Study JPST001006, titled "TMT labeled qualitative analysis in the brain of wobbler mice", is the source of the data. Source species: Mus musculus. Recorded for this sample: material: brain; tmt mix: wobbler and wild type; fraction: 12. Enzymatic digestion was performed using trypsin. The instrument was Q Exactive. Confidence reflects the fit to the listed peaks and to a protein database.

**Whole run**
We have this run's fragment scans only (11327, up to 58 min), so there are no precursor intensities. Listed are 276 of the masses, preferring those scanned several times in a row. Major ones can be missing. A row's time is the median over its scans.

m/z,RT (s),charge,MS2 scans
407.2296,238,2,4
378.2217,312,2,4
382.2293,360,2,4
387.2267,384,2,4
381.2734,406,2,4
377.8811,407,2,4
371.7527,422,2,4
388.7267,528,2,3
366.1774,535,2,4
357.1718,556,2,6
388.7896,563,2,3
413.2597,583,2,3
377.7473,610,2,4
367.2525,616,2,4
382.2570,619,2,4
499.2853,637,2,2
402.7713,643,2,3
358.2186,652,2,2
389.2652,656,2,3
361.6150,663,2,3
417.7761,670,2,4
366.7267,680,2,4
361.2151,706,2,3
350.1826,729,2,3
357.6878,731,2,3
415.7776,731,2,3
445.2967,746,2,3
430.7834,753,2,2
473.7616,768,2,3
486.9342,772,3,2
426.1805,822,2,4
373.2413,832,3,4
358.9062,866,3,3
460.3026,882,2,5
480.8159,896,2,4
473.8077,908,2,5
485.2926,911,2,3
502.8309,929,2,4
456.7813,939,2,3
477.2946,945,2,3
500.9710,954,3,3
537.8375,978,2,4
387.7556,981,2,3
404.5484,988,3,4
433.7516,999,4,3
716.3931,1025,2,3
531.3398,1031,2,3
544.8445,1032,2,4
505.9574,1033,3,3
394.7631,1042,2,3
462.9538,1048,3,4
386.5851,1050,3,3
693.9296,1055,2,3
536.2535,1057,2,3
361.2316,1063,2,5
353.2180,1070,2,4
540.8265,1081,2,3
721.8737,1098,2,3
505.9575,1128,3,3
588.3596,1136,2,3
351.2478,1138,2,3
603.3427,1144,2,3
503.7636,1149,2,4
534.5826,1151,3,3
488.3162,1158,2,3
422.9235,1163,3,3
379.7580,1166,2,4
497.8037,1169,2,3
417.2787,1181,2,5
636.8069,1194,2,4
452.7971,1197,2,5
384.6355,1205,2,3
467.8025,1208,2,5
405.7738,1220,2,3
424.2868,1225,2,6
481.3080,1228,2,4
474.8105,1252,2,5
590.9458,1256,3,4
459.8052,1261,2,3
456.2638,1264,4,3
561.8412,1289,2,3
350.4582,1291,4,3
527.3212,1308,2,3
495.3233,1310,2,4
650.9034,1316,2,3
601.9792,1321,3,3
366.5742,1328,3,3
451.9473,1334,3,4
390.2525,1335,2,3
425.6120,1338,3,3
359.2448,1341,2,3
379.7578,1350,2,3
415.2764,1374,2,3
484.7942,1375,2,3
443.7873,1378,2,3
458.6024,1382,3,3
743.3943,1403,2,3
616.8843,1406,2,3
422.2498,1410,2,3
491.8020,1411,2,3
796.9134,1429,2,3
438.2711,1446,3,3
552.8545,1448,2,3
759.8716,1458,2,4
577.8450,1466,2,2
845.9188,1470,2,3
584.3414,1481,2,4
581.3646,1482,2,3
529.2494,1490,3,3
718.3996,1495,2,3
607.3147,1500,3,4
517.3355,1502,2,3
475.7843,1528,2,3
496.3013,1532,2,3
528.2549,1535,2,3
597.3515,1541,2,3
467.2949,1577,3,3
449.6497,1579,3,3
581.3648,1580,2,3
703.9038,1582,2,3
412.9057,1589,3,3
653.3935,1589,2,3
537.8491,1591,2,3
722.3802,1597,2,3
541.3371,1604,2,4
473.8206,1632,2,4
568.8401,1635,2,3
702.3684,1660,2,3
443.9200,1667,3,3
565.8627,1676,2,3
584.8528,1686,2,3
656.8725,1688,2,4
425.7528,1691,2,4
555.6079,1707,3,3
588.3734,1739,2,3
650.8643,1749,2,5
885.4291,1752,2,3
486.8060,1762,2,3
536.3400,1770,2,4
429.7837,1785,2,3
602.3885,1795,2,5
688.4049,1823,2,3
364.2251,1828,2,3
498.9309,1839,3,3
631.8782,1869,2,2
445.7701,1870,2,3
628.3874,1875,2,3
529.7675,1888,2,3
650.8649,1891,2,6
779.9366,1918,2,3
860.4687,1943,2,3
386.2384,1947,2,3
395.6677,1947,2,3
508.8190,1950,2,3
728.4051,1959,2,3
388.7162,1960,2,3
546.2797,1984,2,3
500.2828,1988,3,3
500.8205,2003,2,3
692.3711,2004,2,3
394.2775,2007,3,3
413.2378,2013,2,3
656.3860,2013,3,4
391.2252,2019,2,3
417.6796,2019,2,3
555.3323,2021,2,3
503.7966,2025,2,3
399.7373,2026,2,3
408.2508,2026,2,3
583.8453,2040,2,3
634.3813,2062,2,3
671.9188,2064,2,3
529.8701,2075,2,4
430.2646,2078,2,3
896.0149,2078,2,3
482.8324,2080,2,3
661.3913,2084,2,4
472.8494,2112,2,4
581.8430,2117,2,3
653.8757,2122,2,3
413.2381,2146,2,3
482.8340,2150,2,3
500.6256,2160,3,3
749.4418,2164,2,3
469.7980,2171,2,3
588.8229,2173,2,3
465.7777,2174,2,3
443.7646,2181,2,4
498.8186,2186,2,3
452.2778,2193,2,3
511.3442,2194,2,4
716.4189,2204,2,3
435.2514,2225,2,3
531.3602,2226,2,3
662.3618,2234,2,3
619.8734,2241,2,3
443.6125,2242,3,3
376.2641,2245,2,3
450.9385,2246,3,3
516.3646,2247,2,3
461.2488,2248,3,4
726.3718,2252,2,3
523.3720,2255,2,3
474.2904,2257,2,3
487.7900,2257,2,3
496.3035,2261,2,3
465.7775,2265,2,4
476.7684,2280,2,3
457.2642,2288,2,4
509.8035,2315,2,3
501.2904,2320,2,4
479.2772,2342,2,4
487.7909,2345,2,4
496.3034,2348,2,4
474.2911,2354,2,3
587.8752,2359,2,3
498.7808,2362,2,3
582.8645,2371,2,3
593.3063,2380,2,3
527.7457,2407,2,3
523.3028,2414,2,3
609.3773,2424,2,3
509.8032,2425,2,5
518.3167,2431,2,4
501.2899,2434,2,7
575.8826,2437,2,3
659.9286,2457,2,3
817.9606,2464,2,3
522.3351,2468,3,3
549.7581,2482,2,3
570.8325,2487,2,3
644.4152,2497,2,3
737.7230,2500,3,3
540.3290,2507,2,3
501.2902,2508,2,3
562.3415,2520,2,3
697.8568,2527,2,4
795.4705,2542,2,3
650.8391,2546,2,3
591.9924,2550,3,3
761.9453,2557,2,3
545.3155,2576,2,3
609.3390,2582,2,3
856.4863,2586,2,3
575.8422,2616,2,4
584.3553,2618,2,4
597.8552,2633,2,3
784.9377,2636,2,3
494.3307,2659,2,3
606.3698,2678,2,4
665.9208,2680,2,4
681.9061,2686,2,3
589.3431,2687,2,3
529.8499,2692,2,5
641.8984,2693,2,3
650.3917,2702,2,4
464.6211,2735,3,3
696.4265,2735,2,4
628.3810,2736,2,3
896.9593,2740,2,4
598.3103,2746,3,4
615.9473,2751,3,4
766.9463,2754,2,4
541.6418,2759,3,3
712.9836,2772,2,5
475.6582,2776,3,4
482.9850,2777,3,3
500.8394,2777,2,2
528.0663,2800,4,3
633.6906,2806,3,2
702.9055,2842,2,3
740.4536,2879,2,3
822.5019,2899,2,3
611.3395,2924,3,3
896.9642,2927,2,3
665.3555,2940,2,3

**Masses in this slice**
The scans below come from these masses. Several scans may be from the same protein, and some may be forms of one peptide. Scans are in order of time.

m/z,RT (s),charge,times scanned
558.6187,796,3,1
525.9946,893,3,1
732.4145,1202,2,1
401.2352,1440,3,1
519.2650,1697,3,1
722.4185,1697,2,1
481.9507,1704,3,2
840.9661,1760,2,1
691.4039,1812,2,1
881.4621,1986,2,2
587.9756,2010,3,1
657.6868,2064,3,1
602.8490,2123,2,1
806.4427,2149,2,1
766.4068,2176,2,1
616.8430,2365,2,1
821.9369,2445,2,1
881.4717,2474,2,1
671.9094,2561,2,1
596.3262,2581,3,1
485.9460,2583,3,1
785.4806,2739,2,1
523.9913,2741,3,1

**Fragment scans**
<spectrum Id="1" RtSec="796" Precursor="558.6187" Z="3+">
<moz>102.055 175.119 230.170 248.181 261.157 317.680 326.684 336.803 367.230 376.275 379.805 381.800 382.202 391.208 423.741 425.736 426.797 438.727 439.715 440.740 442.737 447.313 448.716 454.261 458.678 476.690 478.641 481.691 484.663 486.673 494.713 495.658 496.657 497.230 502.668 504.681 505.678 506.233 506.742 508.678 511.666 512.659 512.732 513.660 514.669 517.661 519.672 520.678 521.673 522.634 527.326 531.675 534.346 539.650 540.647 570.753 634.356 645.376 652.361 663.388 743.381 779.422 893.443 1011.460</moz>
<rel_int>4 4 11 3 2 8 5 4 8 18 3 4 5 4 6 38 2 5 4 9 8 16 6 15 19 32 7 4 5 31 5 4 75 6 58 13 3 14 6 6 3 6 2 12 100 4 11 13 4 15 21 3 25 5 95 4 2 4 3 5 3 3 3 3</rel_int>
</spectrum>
Peak labels: immonium E 102.06, intact tag 230.17, b4-H2O^2+ 317.68, b4^2+ 326.68, b1 367.23, y1 376.28, b5-H2O^2+ 382.20, b5^2+ 391.21, b6-H2O^2+ 439.72, y2 447.31, b6^2+ 448.72, b2 454.26, b7-H2O^2+ 497.23, b7^2+ 506.23, y3 534.35, b8^2+ 570.75, b4-H2O 634.36, y4-H2O 645.38, b4 652.36, y4 663.39, y6 893.44, b7 1011.46
Best hit: [+229.1629]-HSPTEDDESAK[+229.1629] (confident, 99%)
From: Microtubule-associated protein 1B (Map1b, P14873)

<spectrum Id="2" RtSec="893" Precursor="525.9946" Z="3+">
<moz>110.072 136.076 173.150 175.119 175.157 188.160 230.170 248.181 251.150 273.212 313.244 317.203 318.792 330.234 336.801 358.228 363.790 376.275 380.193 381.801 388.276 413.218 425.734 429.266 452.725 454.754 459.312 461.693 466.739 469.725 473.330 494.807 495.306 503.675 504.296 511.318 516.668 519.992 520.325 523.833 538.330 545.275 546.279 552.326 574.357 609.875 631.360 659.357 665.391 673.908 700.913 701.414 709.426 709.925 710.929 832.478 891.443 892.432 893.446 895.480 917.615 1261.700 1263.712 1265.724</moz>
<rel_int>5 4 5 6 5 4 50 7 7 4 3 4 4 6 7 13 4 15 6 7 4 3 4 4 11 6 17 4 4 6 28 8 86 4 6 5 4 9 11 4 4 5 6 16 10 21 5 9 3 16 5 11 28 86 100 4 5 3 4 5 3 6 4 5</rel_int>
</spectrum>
Peak labels: intact tag 230.17, a1 330.23, b1 358.23, y1 376.28, b2 429.27, y4^2+ 459.31, y2 473.33, p-H2O^3+ 519.99, p-H2O^3+ isotope 520.33, y5^2+ 523.83, b6^2+ 552.33, y6^2+ 574.36, y7^2+ 609.88, a4 631.36, b4 659.36, y4 917.62
Best hit: [+229.1629]-QATESK[+229.1629]PK[+229.1629] (confident, 99%)
From: Microtubule-associated protein 1B (Map1b, P14873)

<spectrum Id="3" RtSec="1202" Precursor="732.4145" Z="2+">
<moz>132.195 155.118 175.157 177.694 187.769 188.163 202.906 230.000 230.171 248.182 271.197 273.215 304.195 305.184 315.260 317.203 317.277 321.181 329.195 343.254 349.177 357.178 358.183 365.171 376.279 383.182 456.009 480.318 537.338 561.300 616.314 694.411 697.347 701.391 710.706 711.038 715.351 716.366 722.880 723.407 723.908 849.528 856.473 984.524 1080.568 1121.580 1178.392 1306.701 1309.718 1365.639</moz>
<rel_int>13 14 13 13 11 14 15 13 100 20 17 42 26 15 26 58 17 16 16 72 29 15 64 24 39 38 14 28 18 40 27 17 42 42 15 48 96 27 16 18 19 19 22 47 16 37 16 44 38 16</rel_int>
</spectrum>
Peak labels: intact tag 230.17, a1 315.26, b1 343.25, y1 376.28, b2 480.32, b3 537.34, y8^2+ 561.30, p-H2O^2+ 723.41, p-NH3^2+ 723.91, y5 856.47, y7 984.52, y8 1121.58
Best hit: [+229.1629]-IHGAYTSEK[+229.1629] (probable, 95%)
From: Guanine nucleotide-binding protein-like 1 (Gnl1, P36916)

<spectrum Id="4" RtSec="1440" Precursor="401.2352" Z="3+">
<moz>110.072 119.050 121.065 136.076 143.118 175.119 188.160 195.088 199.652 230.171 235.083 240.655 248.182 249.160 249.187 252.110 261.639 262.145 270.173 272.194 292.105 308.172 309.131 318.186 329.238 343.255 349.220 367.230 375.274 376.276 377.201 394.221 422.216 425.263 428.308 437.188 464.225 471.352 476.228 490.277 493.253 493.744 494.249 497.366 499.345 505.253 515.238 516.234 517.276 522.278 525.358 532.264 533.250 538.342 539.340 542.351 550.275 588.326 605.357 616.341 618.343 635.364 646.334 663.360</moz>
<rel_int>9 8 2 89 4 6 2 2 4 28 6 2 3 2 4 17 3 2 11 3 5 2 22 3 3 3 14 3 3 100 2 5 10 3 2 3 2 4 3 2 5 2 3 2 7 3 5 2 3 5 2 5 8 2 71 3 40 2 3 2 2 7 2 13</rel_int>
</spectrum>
Peak labels: immonium H 110.07, immonium Y 136.08, internal HG 195.09, intact tag 230.17, b2-NH3 235.08, b2 252.11, y2^2+ 270.17, b3-NH3 292.11, internal HGI 308.17, b3 309.13, y1 376.28, a4 394.22, b4 422.22, b5-NH3 476.23, b5 493.25, a6 522.28, b6-H2O 532.26, b6-NH3 533.25, y2 539.34, b6 550.28, a7 635.36, b7-NH3 646.33, b7 663.36
Best hit: NHGIAGLYK[+229.1629] (confident, 99%)
From: Mitochondrial glutamate carrier 1 (Slc25a22, Q9D6M3)

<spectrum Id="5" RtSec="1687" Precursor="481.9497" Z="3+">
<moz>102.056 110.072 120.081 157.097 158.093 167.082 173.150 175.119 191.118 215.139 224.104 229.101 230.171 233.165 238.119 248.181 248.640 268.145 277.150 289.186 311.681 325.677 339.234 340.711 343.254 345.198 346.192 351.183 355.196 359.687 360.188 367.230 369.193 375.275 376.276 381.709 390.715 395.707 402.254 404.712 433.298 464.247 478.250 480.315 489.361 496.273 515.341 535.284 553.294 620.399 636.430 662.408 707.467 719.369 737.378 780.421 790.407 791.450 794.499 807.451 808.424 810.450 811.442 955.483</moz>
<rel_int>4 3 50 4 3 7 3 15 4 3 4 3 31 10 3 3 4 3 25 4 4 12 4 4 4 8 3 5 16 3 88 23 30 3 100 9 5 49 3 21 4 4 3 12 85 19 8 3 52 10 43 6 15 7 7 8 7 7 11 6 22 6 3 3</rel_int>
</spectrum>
Peak labels: immonium E 102.06, immonium H 110.07, immonium F 120.08, intact tag 230.17, b2^2+ 248.64, b3-H2O^2+ 268.15, b3^2+ 277.15, b4^2+ 325.68, a1 339.23, b5-H2O^2+ 360.19, b1 367.23, b5^2+ 369.19, y1 376.28, b6-H2O^2+ 395.71, b6^2+ 404.71, b7^2+ 478.25, y2 489.36, b2 496.27, b3-H2O 535.28, b3 553.29, y3 636.43, y4 707.47, b5-H2O 719.37, b5 737.38, a6 780.42, b6-H2O 790.41, y5 794.50, b6 808.42, b7 955.48
Best hit: [+229.1629]-HEGPSAFLK[+229.1629] (confident, 99%)
From: Mitochondrial glutamate carrier 1 (Slc25a22, Q9D6M3)

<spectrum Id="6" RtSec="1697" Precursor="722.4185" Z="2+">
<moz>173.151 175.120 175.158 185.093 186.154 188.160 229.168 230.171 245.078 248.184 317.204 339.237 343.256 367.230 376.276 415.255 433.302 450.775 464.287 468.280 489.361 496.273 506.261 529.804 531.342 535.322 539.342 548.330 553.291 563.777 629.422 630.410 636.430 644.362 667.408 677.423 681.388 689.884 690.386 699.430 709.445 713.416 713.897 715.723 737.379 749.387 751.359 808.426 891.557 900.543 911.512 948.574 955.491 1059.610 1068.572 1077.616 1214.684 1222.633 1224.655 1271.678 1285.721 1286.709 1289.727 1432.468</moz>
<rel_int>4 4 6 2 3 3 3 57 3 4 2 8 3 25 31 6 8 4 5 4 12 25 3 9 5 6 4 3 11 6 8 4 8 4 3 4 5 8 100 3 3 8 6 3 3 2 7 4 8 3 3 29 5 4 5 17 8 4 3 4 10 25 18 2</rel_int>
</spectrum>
Same neutral mass as scan 5, in a different charge state and at about the same time. Shared peaks include scan 5's b1, b2, b3, b5, b7, y1, y2 and y3.
Peak labels: intact tag 230.17, a1 339.24, b1 367.23, y1 376.28, a2 468.28, y2 489.36, b2 496.27, b3 553.29, y3 636.43, p-H2O^2+ 713.42, b5 737.38, y6 891.56, y7 948.57, b7 955.49, y8-H2O 1059.61, b8 1068.57, y8 1077.62
Best hit: [+229.1629]-HEGPSAFLK[+229.1629] (confident, 99%)
From: Mitochondrial glutamate carrier 1 (Slc25a22, Q9D6M3)

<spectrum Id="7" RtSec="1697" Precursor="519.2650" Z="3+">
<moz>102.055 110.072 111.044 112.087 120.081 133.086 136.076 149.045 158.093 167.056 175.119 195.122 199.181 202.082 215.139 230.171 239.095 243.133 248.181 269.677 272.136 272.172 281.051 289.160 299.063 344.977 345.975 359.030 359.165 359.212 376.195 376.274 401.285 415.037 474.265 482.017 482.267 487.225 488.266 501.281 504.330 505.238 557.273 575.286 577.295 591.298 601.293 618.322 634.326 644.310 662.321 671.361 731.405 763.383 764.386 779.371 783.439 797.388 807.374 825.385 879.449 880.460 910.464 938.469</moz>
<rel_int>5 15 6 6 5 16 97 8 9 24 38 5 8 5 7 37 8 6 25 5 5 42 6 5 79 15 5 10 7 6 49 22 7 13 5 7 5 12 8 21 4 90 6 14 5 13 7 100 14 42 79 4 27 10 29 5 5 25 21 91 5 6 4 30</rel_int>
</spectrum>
Peak labels: immonium E 102.06, immonium R-NH3 112.09, immonium Y 136.08, y1-NH3 158.09, y1 175.12, internal SN 202.08, internal LE-CO 215.14, intact tag 230.17, internal LE 243.13, y2-NH3 272.14, y2 289.16, y3-NH3 359.17, b1 359.21, y3 376.20, y4-H2O 487.23, y4 505.24, b3-H2O 557.27, b3 575.29, y5-NH3 601.29, y5 618.32, a4 634.33, b4-H2O 644.31, b4 662.32, y6 731.41, a5 797.39, b5-H2O 807.37, b5 825.39, b6 938.47
Best hit: [+229.1629]-EESSYLLESNR (confident, 99%)
From: Protein RUFY3 (Rufy3, Q9D394)

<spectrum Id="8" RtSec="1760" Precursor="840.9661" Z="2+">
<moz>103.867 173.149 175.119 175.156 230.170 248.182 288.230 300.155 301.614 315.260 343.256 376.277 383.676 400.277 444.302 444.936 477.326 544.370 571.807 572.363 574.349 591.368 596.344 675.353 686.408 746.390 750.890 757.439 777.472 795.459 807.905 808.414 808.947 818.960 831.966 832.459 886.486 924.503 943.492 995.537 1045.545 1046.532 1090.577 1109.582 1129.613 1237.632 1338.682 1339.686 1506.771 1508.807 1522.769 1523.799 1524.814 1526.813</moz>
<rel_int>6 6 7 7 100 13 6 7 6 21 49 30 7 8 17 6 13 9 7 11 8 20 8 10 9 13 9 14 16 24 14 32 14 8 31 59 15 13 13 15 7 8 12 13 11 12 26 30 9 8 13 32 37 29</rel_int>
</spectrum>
Peak labels: intact tag 230.17, a1 315.26, b1 343.26, y1 376.28, b2 444.30, y2 477.33, a3 544.37, b3 572.36, y3 591.37, b4 686.41, b5 757.44, y5 795.46, p-H2O^2+ 831.97, p-NH3^2+ 832.46, b6 886.49, y6 924.50, y7 995.54, b8 1090.58, y8 1109.58, y9 1237.63, y10 1338.68, y10 isotope 1339.69
Best hit: [+229.1629]-ITQNAEGFNTK[+229.1629] (confident, 99%)
From: Phospholipid-transporting ATPase IB (Atp8a2, P98200)

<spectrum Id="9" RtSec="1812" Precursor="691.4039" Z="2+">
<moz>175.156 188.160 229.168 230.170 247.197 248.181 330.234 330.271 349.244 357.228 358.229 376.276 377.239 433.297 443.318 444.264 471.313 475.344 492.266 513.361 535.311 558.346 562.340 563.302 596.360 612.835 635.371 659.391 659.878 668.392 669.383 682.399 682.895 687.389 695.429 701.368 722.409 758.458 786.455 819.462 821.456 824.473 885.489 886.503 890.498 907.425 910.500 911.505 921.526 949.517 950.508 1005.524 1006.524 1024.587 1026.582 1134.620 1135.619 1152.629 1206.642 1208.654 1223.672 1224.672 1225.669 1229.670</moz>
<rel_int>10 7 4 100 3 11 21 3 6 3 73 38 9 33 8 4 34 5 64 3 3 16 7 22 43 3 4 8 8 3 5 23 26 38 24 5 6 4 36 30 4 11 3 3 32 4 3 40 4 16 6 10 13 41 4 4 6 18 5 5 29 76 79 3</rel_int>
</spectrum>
Peak labels: intact tag 230.17, a1 330.23, b1 358.23, y1 376.28, y2 433.30, a2 443.32, b2 471.31, b3 558.35, y3 596.36, a4 659.39, b4-H2O 669.38, p-H2O^2+ 682.40, p-NH3^2+ 682.90, b4 687.39, y4 695.43, a5 758.46, b5 786.46, y5 824.47, y6 911.51, a6 921.53, b6 949.52, y7 1024.59
Best hit: [+229.1629]-QLSEVYGK[+229.1629] (confident, 99%)
From: Protein OSCP1 (Oscp1, Q8BHW2)

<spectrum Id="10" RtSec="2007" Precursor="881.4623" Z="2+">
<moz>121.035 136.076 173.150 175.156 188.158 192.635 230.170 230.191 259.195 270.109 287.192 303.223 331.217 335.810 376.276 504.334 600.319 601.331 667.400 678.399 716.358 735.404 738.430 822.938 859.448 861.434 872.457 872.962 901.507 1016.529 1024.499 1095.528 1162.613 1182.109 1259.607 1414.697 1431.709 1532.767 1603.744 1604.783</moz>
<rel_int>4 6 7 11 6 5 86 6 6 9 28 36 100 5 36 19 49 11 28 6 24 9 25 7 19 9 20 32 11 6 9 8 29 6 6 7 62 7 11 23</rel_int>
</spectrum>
Peak labels: immonium Y 136.08, intact tag 230.17, internal PGD 270.11, a1 303.22, b1 331.22, y1 376.28, y2 504.33, b4 600.32, y3 667.40, y10^2+ 716.36, y4 738.43, b6 861.43, p-H2O^2+ 872.46, p-NH3^2+ 872.96, y5 901.51, b7 1024.50, b8 1095.53, y7 1162.61, y10-NH3 1414.70, y10 1431.71
Best hit: [+229.1629]-TPGDFNYAYQK[+229.1629] (confident, 99%)
From: Microtubule-associated protein 1B (Map1b, P14873)

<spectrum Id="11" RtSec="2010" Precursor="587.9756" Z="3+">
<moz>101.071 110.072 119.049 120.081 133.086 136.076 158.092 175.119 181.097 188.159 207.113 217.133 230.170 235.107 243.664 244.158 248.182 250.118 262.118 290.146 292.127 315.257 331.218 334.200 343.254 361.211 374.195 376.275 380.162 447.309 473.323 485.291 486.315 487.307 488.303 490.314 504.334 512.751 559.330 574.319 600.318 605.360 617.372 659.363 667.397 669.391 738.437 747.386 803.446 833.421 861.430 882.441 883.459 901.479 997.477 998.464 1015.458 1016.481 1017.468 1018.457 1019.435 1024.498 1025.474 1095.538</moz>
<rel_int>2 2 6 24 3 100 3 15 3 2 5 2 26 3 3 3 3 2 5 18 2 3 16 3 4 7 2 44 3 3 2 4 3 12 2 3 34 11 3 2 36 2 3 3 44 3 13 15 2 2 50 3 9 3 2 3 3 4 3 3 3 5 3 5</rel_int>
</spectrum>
Same neutral mass as scan 10, at another charge and at about the same time. Recurring here: scan 10's b4, b6, b7, b8, y1, y2, y3 and y4.
Peak labels: immonium Q 101.07, immonium F 120.08, immonium Y 136.08, internal YA-CO 207.11, intact tag 230.17, internal YA 235.11, y2-NH3^2+ 244.16, internal FN 262.12, internal YQ 292.13, b1 331.22, y3^2+ 334.20, y4-NH3^2+ 361.21, y1 376.28, b3 485.29, y2-NH3 487.31, y2 504.33, b4 600.32, y3 667.40, y4 738.44, b5 747.39, b6 861.43, b7 1024.50, b8 1095.54
Best hit: [+229.1629]-TPGDFNYAYQK[+229.1629] (confident, 99%)
From: Microtubule-associated protein 1B (Map1b, P14873)

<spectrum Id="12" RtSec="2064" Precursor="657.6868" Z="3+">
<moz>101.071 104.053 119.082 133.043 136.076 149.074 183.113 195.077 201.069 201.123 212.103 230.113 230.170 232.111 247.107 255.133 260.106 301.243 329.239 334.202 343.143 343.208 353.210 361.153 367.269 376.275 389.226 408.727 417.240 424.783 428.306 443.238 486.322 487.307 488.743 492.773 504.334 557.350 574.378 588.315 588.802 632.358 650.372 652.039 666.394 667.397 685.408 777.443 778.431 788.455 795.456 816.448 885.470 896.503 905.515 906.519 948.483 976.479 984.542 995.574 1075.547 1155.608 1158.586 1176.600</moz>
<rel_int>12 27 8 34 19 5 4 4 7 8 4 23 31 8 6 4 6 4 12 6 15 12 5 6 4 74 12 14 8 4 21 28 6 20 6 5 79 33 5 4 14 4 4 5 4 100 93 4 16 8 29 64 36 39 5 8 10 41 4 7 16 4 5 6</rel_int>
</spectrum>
Peak labels: immonium Q 101.07, immonium M 104.05, immonium C(cam) 133.04, immonium Y 136.08, internal VT-H2O 183.11, internal VT 201.12, internal TQ-H2O 212.10, internal TQ 230.11, intact tag 230.17, internal QM-CO 232.11, internal QM 260.11, a1 301.24, b1 329.24, y3^2+ 334.20, internal C[+57.0215]VT-H2O 343.14, internal C[+57.0215]VT 361.15, y1 376.28, b2 428.31, y2-H2O 486.32, y2-NH3 487.31, y2 504.33, b3 557.35, y3-NH3 650.37, y3 667.40, b4 685.41, y4-H2O 777.44, y4-NH3 778.43, a5 788.46, y4 795.46, b5 816.45, y5 896.50, a6 948.48, b6 976.48, y6 995.57, b7 1075.55, y7 1155.61, b8-H2O 1158.59, b8 1176.60
Best hit: [+229.1629]-VVEQMC[+57.0215]VTQYQK[+229.1629] (confident, 99%)
From: Major prion protein (Prnp, P04925)

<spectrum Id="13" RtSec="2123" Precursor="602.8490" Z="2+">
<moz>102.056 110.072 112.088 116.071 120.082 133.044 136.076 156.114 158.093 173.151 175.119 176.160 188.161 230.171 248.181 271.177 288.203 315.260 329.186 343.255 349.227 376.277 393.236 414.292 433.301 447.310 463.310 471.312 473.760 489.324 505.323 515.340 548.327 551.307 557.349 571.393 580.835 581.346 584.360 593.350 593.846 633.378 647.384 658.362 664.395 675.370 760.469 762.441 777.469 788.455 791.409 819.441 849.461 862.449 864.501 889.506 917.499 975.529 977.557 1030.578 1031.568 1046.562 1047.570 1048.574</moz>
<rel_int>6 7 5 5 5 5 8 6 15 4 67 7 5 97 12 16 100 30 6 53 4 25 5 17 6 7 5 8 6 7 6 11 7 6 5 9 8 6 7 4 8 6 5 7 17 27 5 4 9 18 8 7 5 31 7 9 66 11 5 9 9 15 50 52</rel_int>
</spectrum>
Peak labels: immonium E 102.06, immonium R-NH3 112.09, immonium C(cam) 133.04, y1-NH3 158.09, y1 175.12, intact tag 230.17, y2-NH3 271.18, y2 288.20, a1 315.26, b1 343.26, b2 414.29, b3 515.34, p-H2O^2+ 593.85, b4 675.37, b5 788.46, y6 791.41, y7 862.45, a6 889.51, b6 917.50, b7 1030.58
Best hit: [+229.1629]-IATC[+57.0215]LELR (confident, 99%)
From: Axin interactor, dorsalization-associated protein (Aida, Q8C4Q6)

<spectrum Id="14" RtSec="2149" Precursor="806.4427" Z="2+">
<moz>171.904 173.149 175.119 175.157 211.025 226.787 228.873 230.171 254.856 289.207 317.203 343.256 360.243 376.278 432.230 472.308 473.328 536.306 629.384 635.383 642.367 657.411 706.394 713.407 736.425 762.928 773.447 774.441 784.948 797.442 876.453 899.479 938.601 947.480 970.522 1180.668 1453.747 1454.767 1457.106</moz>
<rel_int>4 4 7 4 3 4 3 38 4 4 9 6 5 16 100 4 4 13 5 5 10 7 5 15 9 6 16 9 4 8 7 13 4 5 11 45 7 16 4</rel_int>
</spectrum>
Peak labels: intact tag 230.17, a1 289.21, b1 317.20, y1 376.28, b2 432.23, y2 536.31, y3 635.38, b4 642.37, b5 713.41, y4 736.43, p-H2O^2+ 797.44, b6 876.45, y5 899.48, y6 970.52, y8 1180.67
Best hit: [+229.1629]-SDPLAYTVC[+57.0215]K[+229.1629] (confident, 99%)
From: Histone-lysine N-methyltransferase SMYD3 (Smyd3, Q9CWR2)

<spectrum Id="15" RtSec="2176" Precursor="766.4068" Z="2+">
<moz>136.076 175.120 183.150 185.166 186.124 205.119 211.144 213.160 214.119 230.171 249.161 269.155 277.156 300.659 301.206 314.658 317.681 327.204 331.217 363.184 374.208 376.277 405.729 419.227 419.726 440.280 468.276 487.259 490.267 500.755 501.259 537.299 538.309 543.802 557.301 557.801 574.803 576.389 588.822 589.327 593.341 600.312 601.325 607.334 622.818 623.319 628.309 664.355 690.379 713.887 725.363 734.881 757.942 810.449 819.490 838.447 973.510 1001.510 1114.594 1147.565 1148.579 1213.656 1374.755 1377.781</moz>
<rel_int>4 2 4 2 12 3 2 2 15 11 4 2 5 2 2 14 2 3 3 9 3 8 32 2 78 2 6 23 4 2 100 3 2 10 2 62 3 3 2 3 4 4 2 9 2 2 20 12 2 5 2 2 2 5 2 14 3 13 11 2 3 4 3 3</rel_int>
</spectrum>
Peak labels: immonium Y 136.08, internal PI-CO 183.15, internal LV-CO 185.17, internal VN-CO 186.12, y2 205.12, internal PI 211.14, internal LV 213.16, internal VN 214.12, intact tag 230.17, internal IY-CO 249.16, internal IY 277.16, internal LVN 327.20, b1 331.22, internal PIY 374.21, b5^2+ 419.73, a2 440.28, b2 468.28, internal YLVN 490.27, b6^2+ 501.26, b7^2+ 557.80, a3 600.31, b8^2+ 607.33, b3 628.31, b9^2+ 664.36, b10^2+ 713.89, b4 725.36, a5 810.45, b5 838.45, a6 973.51, b6 1001.51, b7 1114.59, b8 1213.66
Best hit: [+229.1629]-THC[+57.0215]PIYLVNVS (confident, 99%)
From: Dihydropyrimidinase-related protein 5 (Dpysl5, Q9EQF6)

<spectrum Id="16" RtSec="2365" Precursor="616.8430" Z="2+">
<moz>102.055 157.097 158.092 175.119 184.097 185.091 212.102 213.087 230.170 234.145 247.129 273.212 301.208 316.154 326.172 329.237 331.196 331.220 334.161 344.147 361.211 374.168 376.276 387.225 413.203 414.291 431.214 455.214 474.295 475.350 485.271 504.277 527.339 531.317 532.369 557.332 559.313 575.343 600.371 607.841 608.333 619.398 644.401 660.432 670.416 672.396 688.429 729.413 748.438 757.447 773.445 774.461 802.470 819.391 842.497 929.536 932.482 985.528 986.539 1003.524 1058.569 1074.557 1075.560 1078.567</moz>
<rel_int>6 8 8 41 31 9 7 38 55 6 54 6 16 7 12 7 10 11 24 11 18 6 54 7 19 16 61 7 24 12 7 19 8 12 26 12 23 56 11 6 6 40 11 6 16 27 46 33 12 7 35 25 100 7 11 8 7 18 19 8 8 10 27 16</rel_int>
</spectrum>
Peak labels: immonium E 102.06, y1-NH3 158.09, y1 175.12, intact tag 230.17, a1 273.21, b1 301.21, y3-NH3 374.17, b2 414.29, y4 504.28, b3 600.37, p-H2O^2+ 607.84, p-NH3^2+ 608.33, b4 729.41, b5 842.50, b6 929.54, y7 932.48, b7 1058.57
Best hit: [+229.1629]-ALWELSER (confident, 99%)
From: WW domain-containing oxidoreductase (Wwox, Q91WL8)

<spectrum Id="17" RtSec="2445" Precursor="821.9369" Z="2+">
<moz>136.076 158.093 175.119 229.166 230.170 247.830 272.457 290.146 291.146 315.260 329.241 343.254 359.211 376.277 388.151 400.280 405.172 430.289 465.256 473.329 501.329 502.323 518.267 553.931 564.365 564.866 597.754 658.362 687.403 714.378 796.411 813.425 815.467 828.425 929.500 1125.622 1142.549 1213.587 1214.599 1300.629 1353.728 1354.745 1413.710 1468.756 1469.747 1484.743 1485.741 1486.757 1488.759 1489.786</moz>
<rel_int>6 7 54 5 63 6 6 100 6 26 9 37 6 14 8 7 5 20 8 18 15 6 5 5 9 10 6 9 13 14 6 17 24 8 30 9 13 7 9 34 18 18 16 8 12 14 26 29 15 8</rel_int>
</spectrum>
Peak labels: y1-NH3 158.09, y1 175.12, intact tag 230.17, y2 290.15, a1 315.26, b1 343.25, y3-NH3 388.15, y3 405.17, b2 430.29, a3 473.33, b3 501.33, b4 687.40, y6 714.38, p-NH3^2+ 813.43, b5 815.47, y7 828.43, b6 929.50, b8 1125.62, y9 1142.55, y10 1213.59, y10 isotope 1214.60, y11 1300.63, b10 1353.73, b11 1468.76, b11 isotope 1469.75
Best hit: [+229.1629]-ISAWQNPVLDDR (confident, 99%)
From: Non-lysosomal glucosylceramidase (Gba2, Q69ZF3)

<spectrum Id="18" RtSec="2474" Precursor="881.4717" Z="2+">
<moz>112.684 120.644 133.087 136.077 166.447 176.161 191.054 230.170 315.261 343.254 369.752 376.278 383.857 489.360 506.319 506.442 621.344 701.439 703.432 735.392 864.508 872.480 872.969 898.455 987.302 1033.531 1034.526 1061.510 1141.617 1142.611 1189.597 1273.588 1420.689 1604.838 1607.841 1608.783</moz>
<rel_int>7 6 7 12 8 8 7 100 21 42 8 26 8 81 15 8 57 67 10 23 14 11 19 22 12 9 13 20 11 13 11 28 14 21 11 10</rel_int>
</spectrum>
Peak labels: immonium Y 136.08, intact tag 230.17, a1 315.26, b1 343.25, y1 376.28, y2 489.36, b2 506.32, b3 621.34, y4 701.44, b4 735.39, y5 864.51, p-H2O^2+ 872.48, p-NH3^2+ 872.97, b5 898.46, b6 1061.51, y7 1141.62, y7 isotope 1142.61, b8 1273.59
Best hit: [+229.1629]-IYDNYYPDLK[+229.1629] (confident, 99%)
From: Coxsackievirus and adenovirus receptor homolog (Cxadr, P97792)

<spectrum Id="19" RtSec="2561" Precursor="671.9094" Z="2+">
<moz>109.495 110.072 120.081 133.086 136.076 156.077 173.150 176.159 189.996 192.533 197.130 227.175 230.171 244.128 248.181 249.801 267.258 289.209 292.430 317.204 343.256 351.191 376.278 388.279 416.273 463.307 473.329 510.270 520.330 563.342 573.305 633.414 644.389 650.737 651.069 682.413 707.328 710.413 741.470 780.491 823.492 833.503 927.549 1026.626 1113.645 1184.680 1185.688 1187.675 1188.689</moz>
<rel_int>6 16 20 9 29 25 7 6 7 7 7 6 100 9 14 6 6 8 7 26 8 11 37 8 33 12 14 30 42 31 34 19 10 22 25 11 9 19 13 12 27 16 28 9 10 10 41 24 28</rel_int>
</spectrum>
Peak labels: immonium F 120.08, intact tag 230.17, a1 289.21, b1 317.20, y1 376.28, a2 388.28, b2 416.27, y2 463.31, y3 520.33, b3 563.34, y4 633.41, a4 682.41, b4 710.41, y5 780.49, b5 823.49, y6 927.55, y7 1026.63
Best hit: [+229.1629]-SVFFIGSK[+229.1629] (confident, 99%)
From: Cytoplasmic dynein 2 light intermediate chain 1 (Dync2li1, Q8K0T2)

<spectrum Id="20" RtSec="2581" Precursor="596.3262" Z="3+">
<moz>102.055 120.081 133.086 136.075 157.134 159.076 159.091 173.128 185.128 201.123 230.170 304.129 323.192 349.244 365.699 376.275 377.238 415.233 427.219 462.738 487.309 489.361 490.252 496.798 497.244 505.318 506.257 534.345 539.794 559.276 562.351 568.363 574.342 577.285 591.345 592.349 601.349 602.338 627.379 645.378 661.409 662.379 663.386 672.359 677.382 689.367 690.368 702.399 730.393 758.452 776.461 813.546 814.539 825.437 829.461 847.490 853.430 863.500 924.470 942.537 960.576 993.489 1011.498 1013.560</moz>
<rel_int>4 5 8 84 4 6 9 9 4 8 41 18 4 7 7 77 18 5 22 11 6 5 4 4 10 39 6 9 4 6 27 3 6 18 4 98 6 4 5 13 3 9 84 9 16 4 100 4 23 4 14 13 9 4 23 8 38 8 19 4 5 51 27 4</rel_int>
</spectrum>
Peak labels: immonium E 102.06, immonium Y 136.08, internal LA-CO 157.13, internal AS 159.08, internal SL-CO 173.13, internal LA 185.13, internal SL 201.12, intact tag 230.17, y4-H2O^2+ 323.19, y1 376.28, y2-H2O 487.31, b2 490.25, y2 505.32, b3-H2O 559.28, y3-H2O 574.34, b3 577.29, y3 592.35, y4-H2O 645.38, y4 663.39, b4-H2O 672.36, b4 690.37, a5 825.44, b5 853.43, y6 863.50, b6 924.47, b7-H2O 993.49, b7 1011.50
Best hit: [+229.1629]-EMSLYASLASEK[+229.1629] (confident, 99%)
From: Microtubule-associated protein 1B (Map1b, P14873)

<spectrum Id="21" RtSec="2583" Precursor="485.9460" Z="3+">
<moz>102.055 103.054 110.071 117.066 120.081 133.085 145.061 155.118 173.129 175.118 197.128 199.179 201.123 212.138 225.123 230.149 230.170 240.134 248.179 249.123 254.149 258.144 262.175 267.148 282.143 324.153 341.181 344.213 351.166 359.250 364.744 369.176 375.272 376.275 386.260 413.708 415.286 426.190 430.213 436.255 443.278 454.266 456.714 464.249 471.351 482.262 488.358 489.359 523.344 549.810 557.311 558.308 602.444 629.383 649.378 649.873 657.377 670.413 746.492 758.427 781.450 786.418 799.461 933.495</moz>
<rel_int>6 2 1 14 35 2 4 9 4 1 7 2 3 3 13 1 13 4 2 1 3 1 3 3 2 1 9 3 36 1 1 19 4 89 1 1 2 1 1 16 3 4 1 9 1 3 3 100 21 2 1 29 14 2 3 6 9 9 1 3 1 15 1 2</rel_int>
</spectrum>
Peak labels: immonium E 102.06, immonium F 120.08, intact tag 230.17, y2^2+ 262.18, b1 344.21, y1-NH3 359.25, y1 376.28, a2 415.29, b2 443.28, y2 523.34, b3 558.31, a4 629.38, b4 657.38, y3 670.41, a5 758.43, y4-H2O 781.45, b5 786.42, y4 799.46, b6 933.50
Best hit: [+229.1629]-NVDVEFFK[+229.1629] (confident, 99%)
From: Microtubule-associated protein 1B (Map1b, P14873)

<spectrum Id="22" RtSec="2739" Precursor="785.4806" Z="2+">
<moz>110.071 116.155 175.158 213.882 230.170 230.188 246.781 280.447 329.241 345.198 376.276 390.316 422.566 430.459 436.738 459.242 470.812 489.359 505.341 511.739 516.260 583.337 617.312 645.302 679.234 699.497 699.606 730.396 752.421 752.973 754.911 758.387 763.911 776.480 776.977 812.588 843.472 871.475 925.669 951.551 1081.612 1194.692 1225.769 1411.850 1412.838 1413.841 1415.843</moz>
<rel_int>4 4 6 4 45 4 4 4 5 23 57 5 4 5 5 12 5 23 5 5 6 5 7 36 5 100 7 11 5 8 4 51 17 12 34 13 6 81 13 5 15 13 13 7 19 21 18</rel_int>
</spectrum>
Peak labels: intact tag 230.17, b1 345.20, y1 376.28, b2 459.24, y2 489.36, b3 516.26, a4 617.31, b4 645.30, y4 699.50, a5 730.40, b5 758.39, p-H2O^2+ 776.48, p-NH3^2+ 776.98, y5 812.59, a6 843.47, b6 871.48, y6 925.67, b8 1081.61, b9 1194.69, y9 1225.77
Best hit: [+229.1629]-DNGELLPILK[+229.1629] (confident, 99%)
From: Glutaredoxin-3 (Glrx3, Q9CQM9)

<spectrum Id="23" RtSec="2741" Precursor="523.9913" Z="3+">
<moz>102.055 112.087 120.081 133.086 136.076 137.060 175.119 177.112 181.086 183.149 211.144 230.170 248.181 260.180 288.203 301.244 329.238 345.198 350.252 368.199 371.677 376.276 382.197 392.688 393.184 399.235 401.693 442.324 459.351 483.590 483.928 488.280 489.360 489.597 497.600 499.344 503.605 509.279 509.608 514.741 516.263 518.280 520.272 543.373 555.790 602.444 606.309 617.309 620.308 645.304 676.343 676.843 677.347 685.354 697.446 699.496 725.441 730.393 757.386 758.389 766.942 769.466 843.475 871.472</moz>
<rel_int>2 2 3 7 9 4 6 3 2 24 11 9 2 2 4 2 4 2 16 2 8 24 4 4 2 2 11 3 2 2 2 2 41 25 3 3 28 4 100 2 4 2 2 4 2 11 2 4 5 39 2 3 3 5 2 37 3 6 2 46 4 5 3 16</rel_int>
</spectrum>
Same neutral mass as scan 22, at another charge and at about the same time. Shared peaks include scan 22's b1, b3, b4, b5, b6, y1, y2 and y4.
Peak labels: immonium E 102.06, intact tag 230.17, b1 345.20, y4^2+ 350.25, y1 376.28, y2 489.36, b3 516.26, y3 602.44, a4 617.31, b4 645.30, y4 699.50, a5 730.39, b5 758.39, a6 843.48, b6 871.47
Best hit: [+229.1629]-DNGELLPILK[+229.1629] (confident, 99%)
From: Glutaredoxin-3 (Glrx3, Q9CQM9)

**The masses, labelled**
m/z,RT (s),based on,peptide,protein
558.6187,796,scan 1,[+229.1629]-HSPTEDDESAK[+229.1629],Map1b
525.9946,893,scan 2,[+229.1629]-QATESK[+229.1629]PK[+229.1629],Map1b
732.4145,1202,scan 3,[+229.1629]-IHGAYTSEK[+229.1629],Gnl1
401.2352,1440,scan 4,NHGIAGLYK[+229.1629],Slc25a22
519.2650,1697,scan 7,[+229.1629]-EESSYLLESNR,Rufy3
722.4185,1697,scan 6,[+229.1629]-HEGPSAFLK[+229.1629],Slc25a22
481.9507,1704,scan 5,[+229.1629]-HEGPSAFLK[+229.1629],Slc25a22
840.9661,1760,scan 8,[+229.1629]-ITQNAEGFNTK[+229.1629],Atp8a2
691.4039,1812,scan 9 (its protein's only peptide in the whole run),[+229.1629]-QLSEVYGK[+229.1629],Oscp1 (rests on one peptide)
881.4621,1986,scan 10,[+229.1629]-TPGDFNYAYQK[+229.1629],Map1b
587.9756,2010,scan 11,[+229.1629]-TPGDFNYAYQK[+229.1629],Map1b
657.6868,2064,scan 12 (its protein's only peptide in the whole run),[+229.1629]-VVEQMC[+57.0215]VTQYQK[+229.1629],Prnp (rests on one peptide)
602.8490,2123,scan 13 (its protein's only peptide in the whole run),[+229.1629]-IATC[+57.0215]LELR,Aida (rests on one peptide)
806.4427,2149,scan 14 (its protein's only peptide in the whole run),[+229.1629]-SDPLAYTVC[+57.0215]K[+229.1629],Smyd3 (rests on one peptide)
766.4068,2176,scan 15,[+229.1629]-THC[+57.0215]PIYLVNVS,Dpysl5
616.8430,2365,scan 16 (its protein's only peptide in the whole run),[+229.1629]-ALWELSER,Wwox (rests on one peptide)
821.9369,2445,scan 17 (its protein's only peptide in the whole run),[+229.1629]-ISAWQNPVLDDR,Gba2 (rests on one peptide)
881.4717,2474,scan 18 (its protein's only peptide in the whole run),[+229.1629]-IYDNYYPDLK[+229.1629],Cxadr (rests on one peptide)
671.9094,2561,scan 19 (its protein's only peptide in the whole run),[+229.1629]-SVFFIGSK[+229.1629],Dync2li1 (rests on one peptide)
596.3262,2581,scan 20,[+229.1629]-EMSLYASLASEK[+229.1629],Map1b
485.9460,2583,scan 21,[+229.1629]-NVDVEFFK[+229.1629],Map1b
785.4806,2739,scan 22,[+229.1629]-DNGELLPILK[+229.1629],Glrx3
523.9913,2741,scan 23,[+229.1629]-DNGELLPILK[+229.1629],Glrx3

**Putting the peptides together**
- Scans 1, 2, 10, 11, 20 and 21: 5 peptides of Microtubule-associated protein 1B (Map1b, P14873). These scans cover residues 624-631, 966-976, 1754-1765, 1860-1870 and 2367-2374 of its 2464 residues.
- Scans 4, 5 and 6: 2 peptides of Mitochondrial glutamate carrier 1 (Slc25a22, Q9D6M3). These scans cover residues 180-188 and 278-286 of its 323 residues.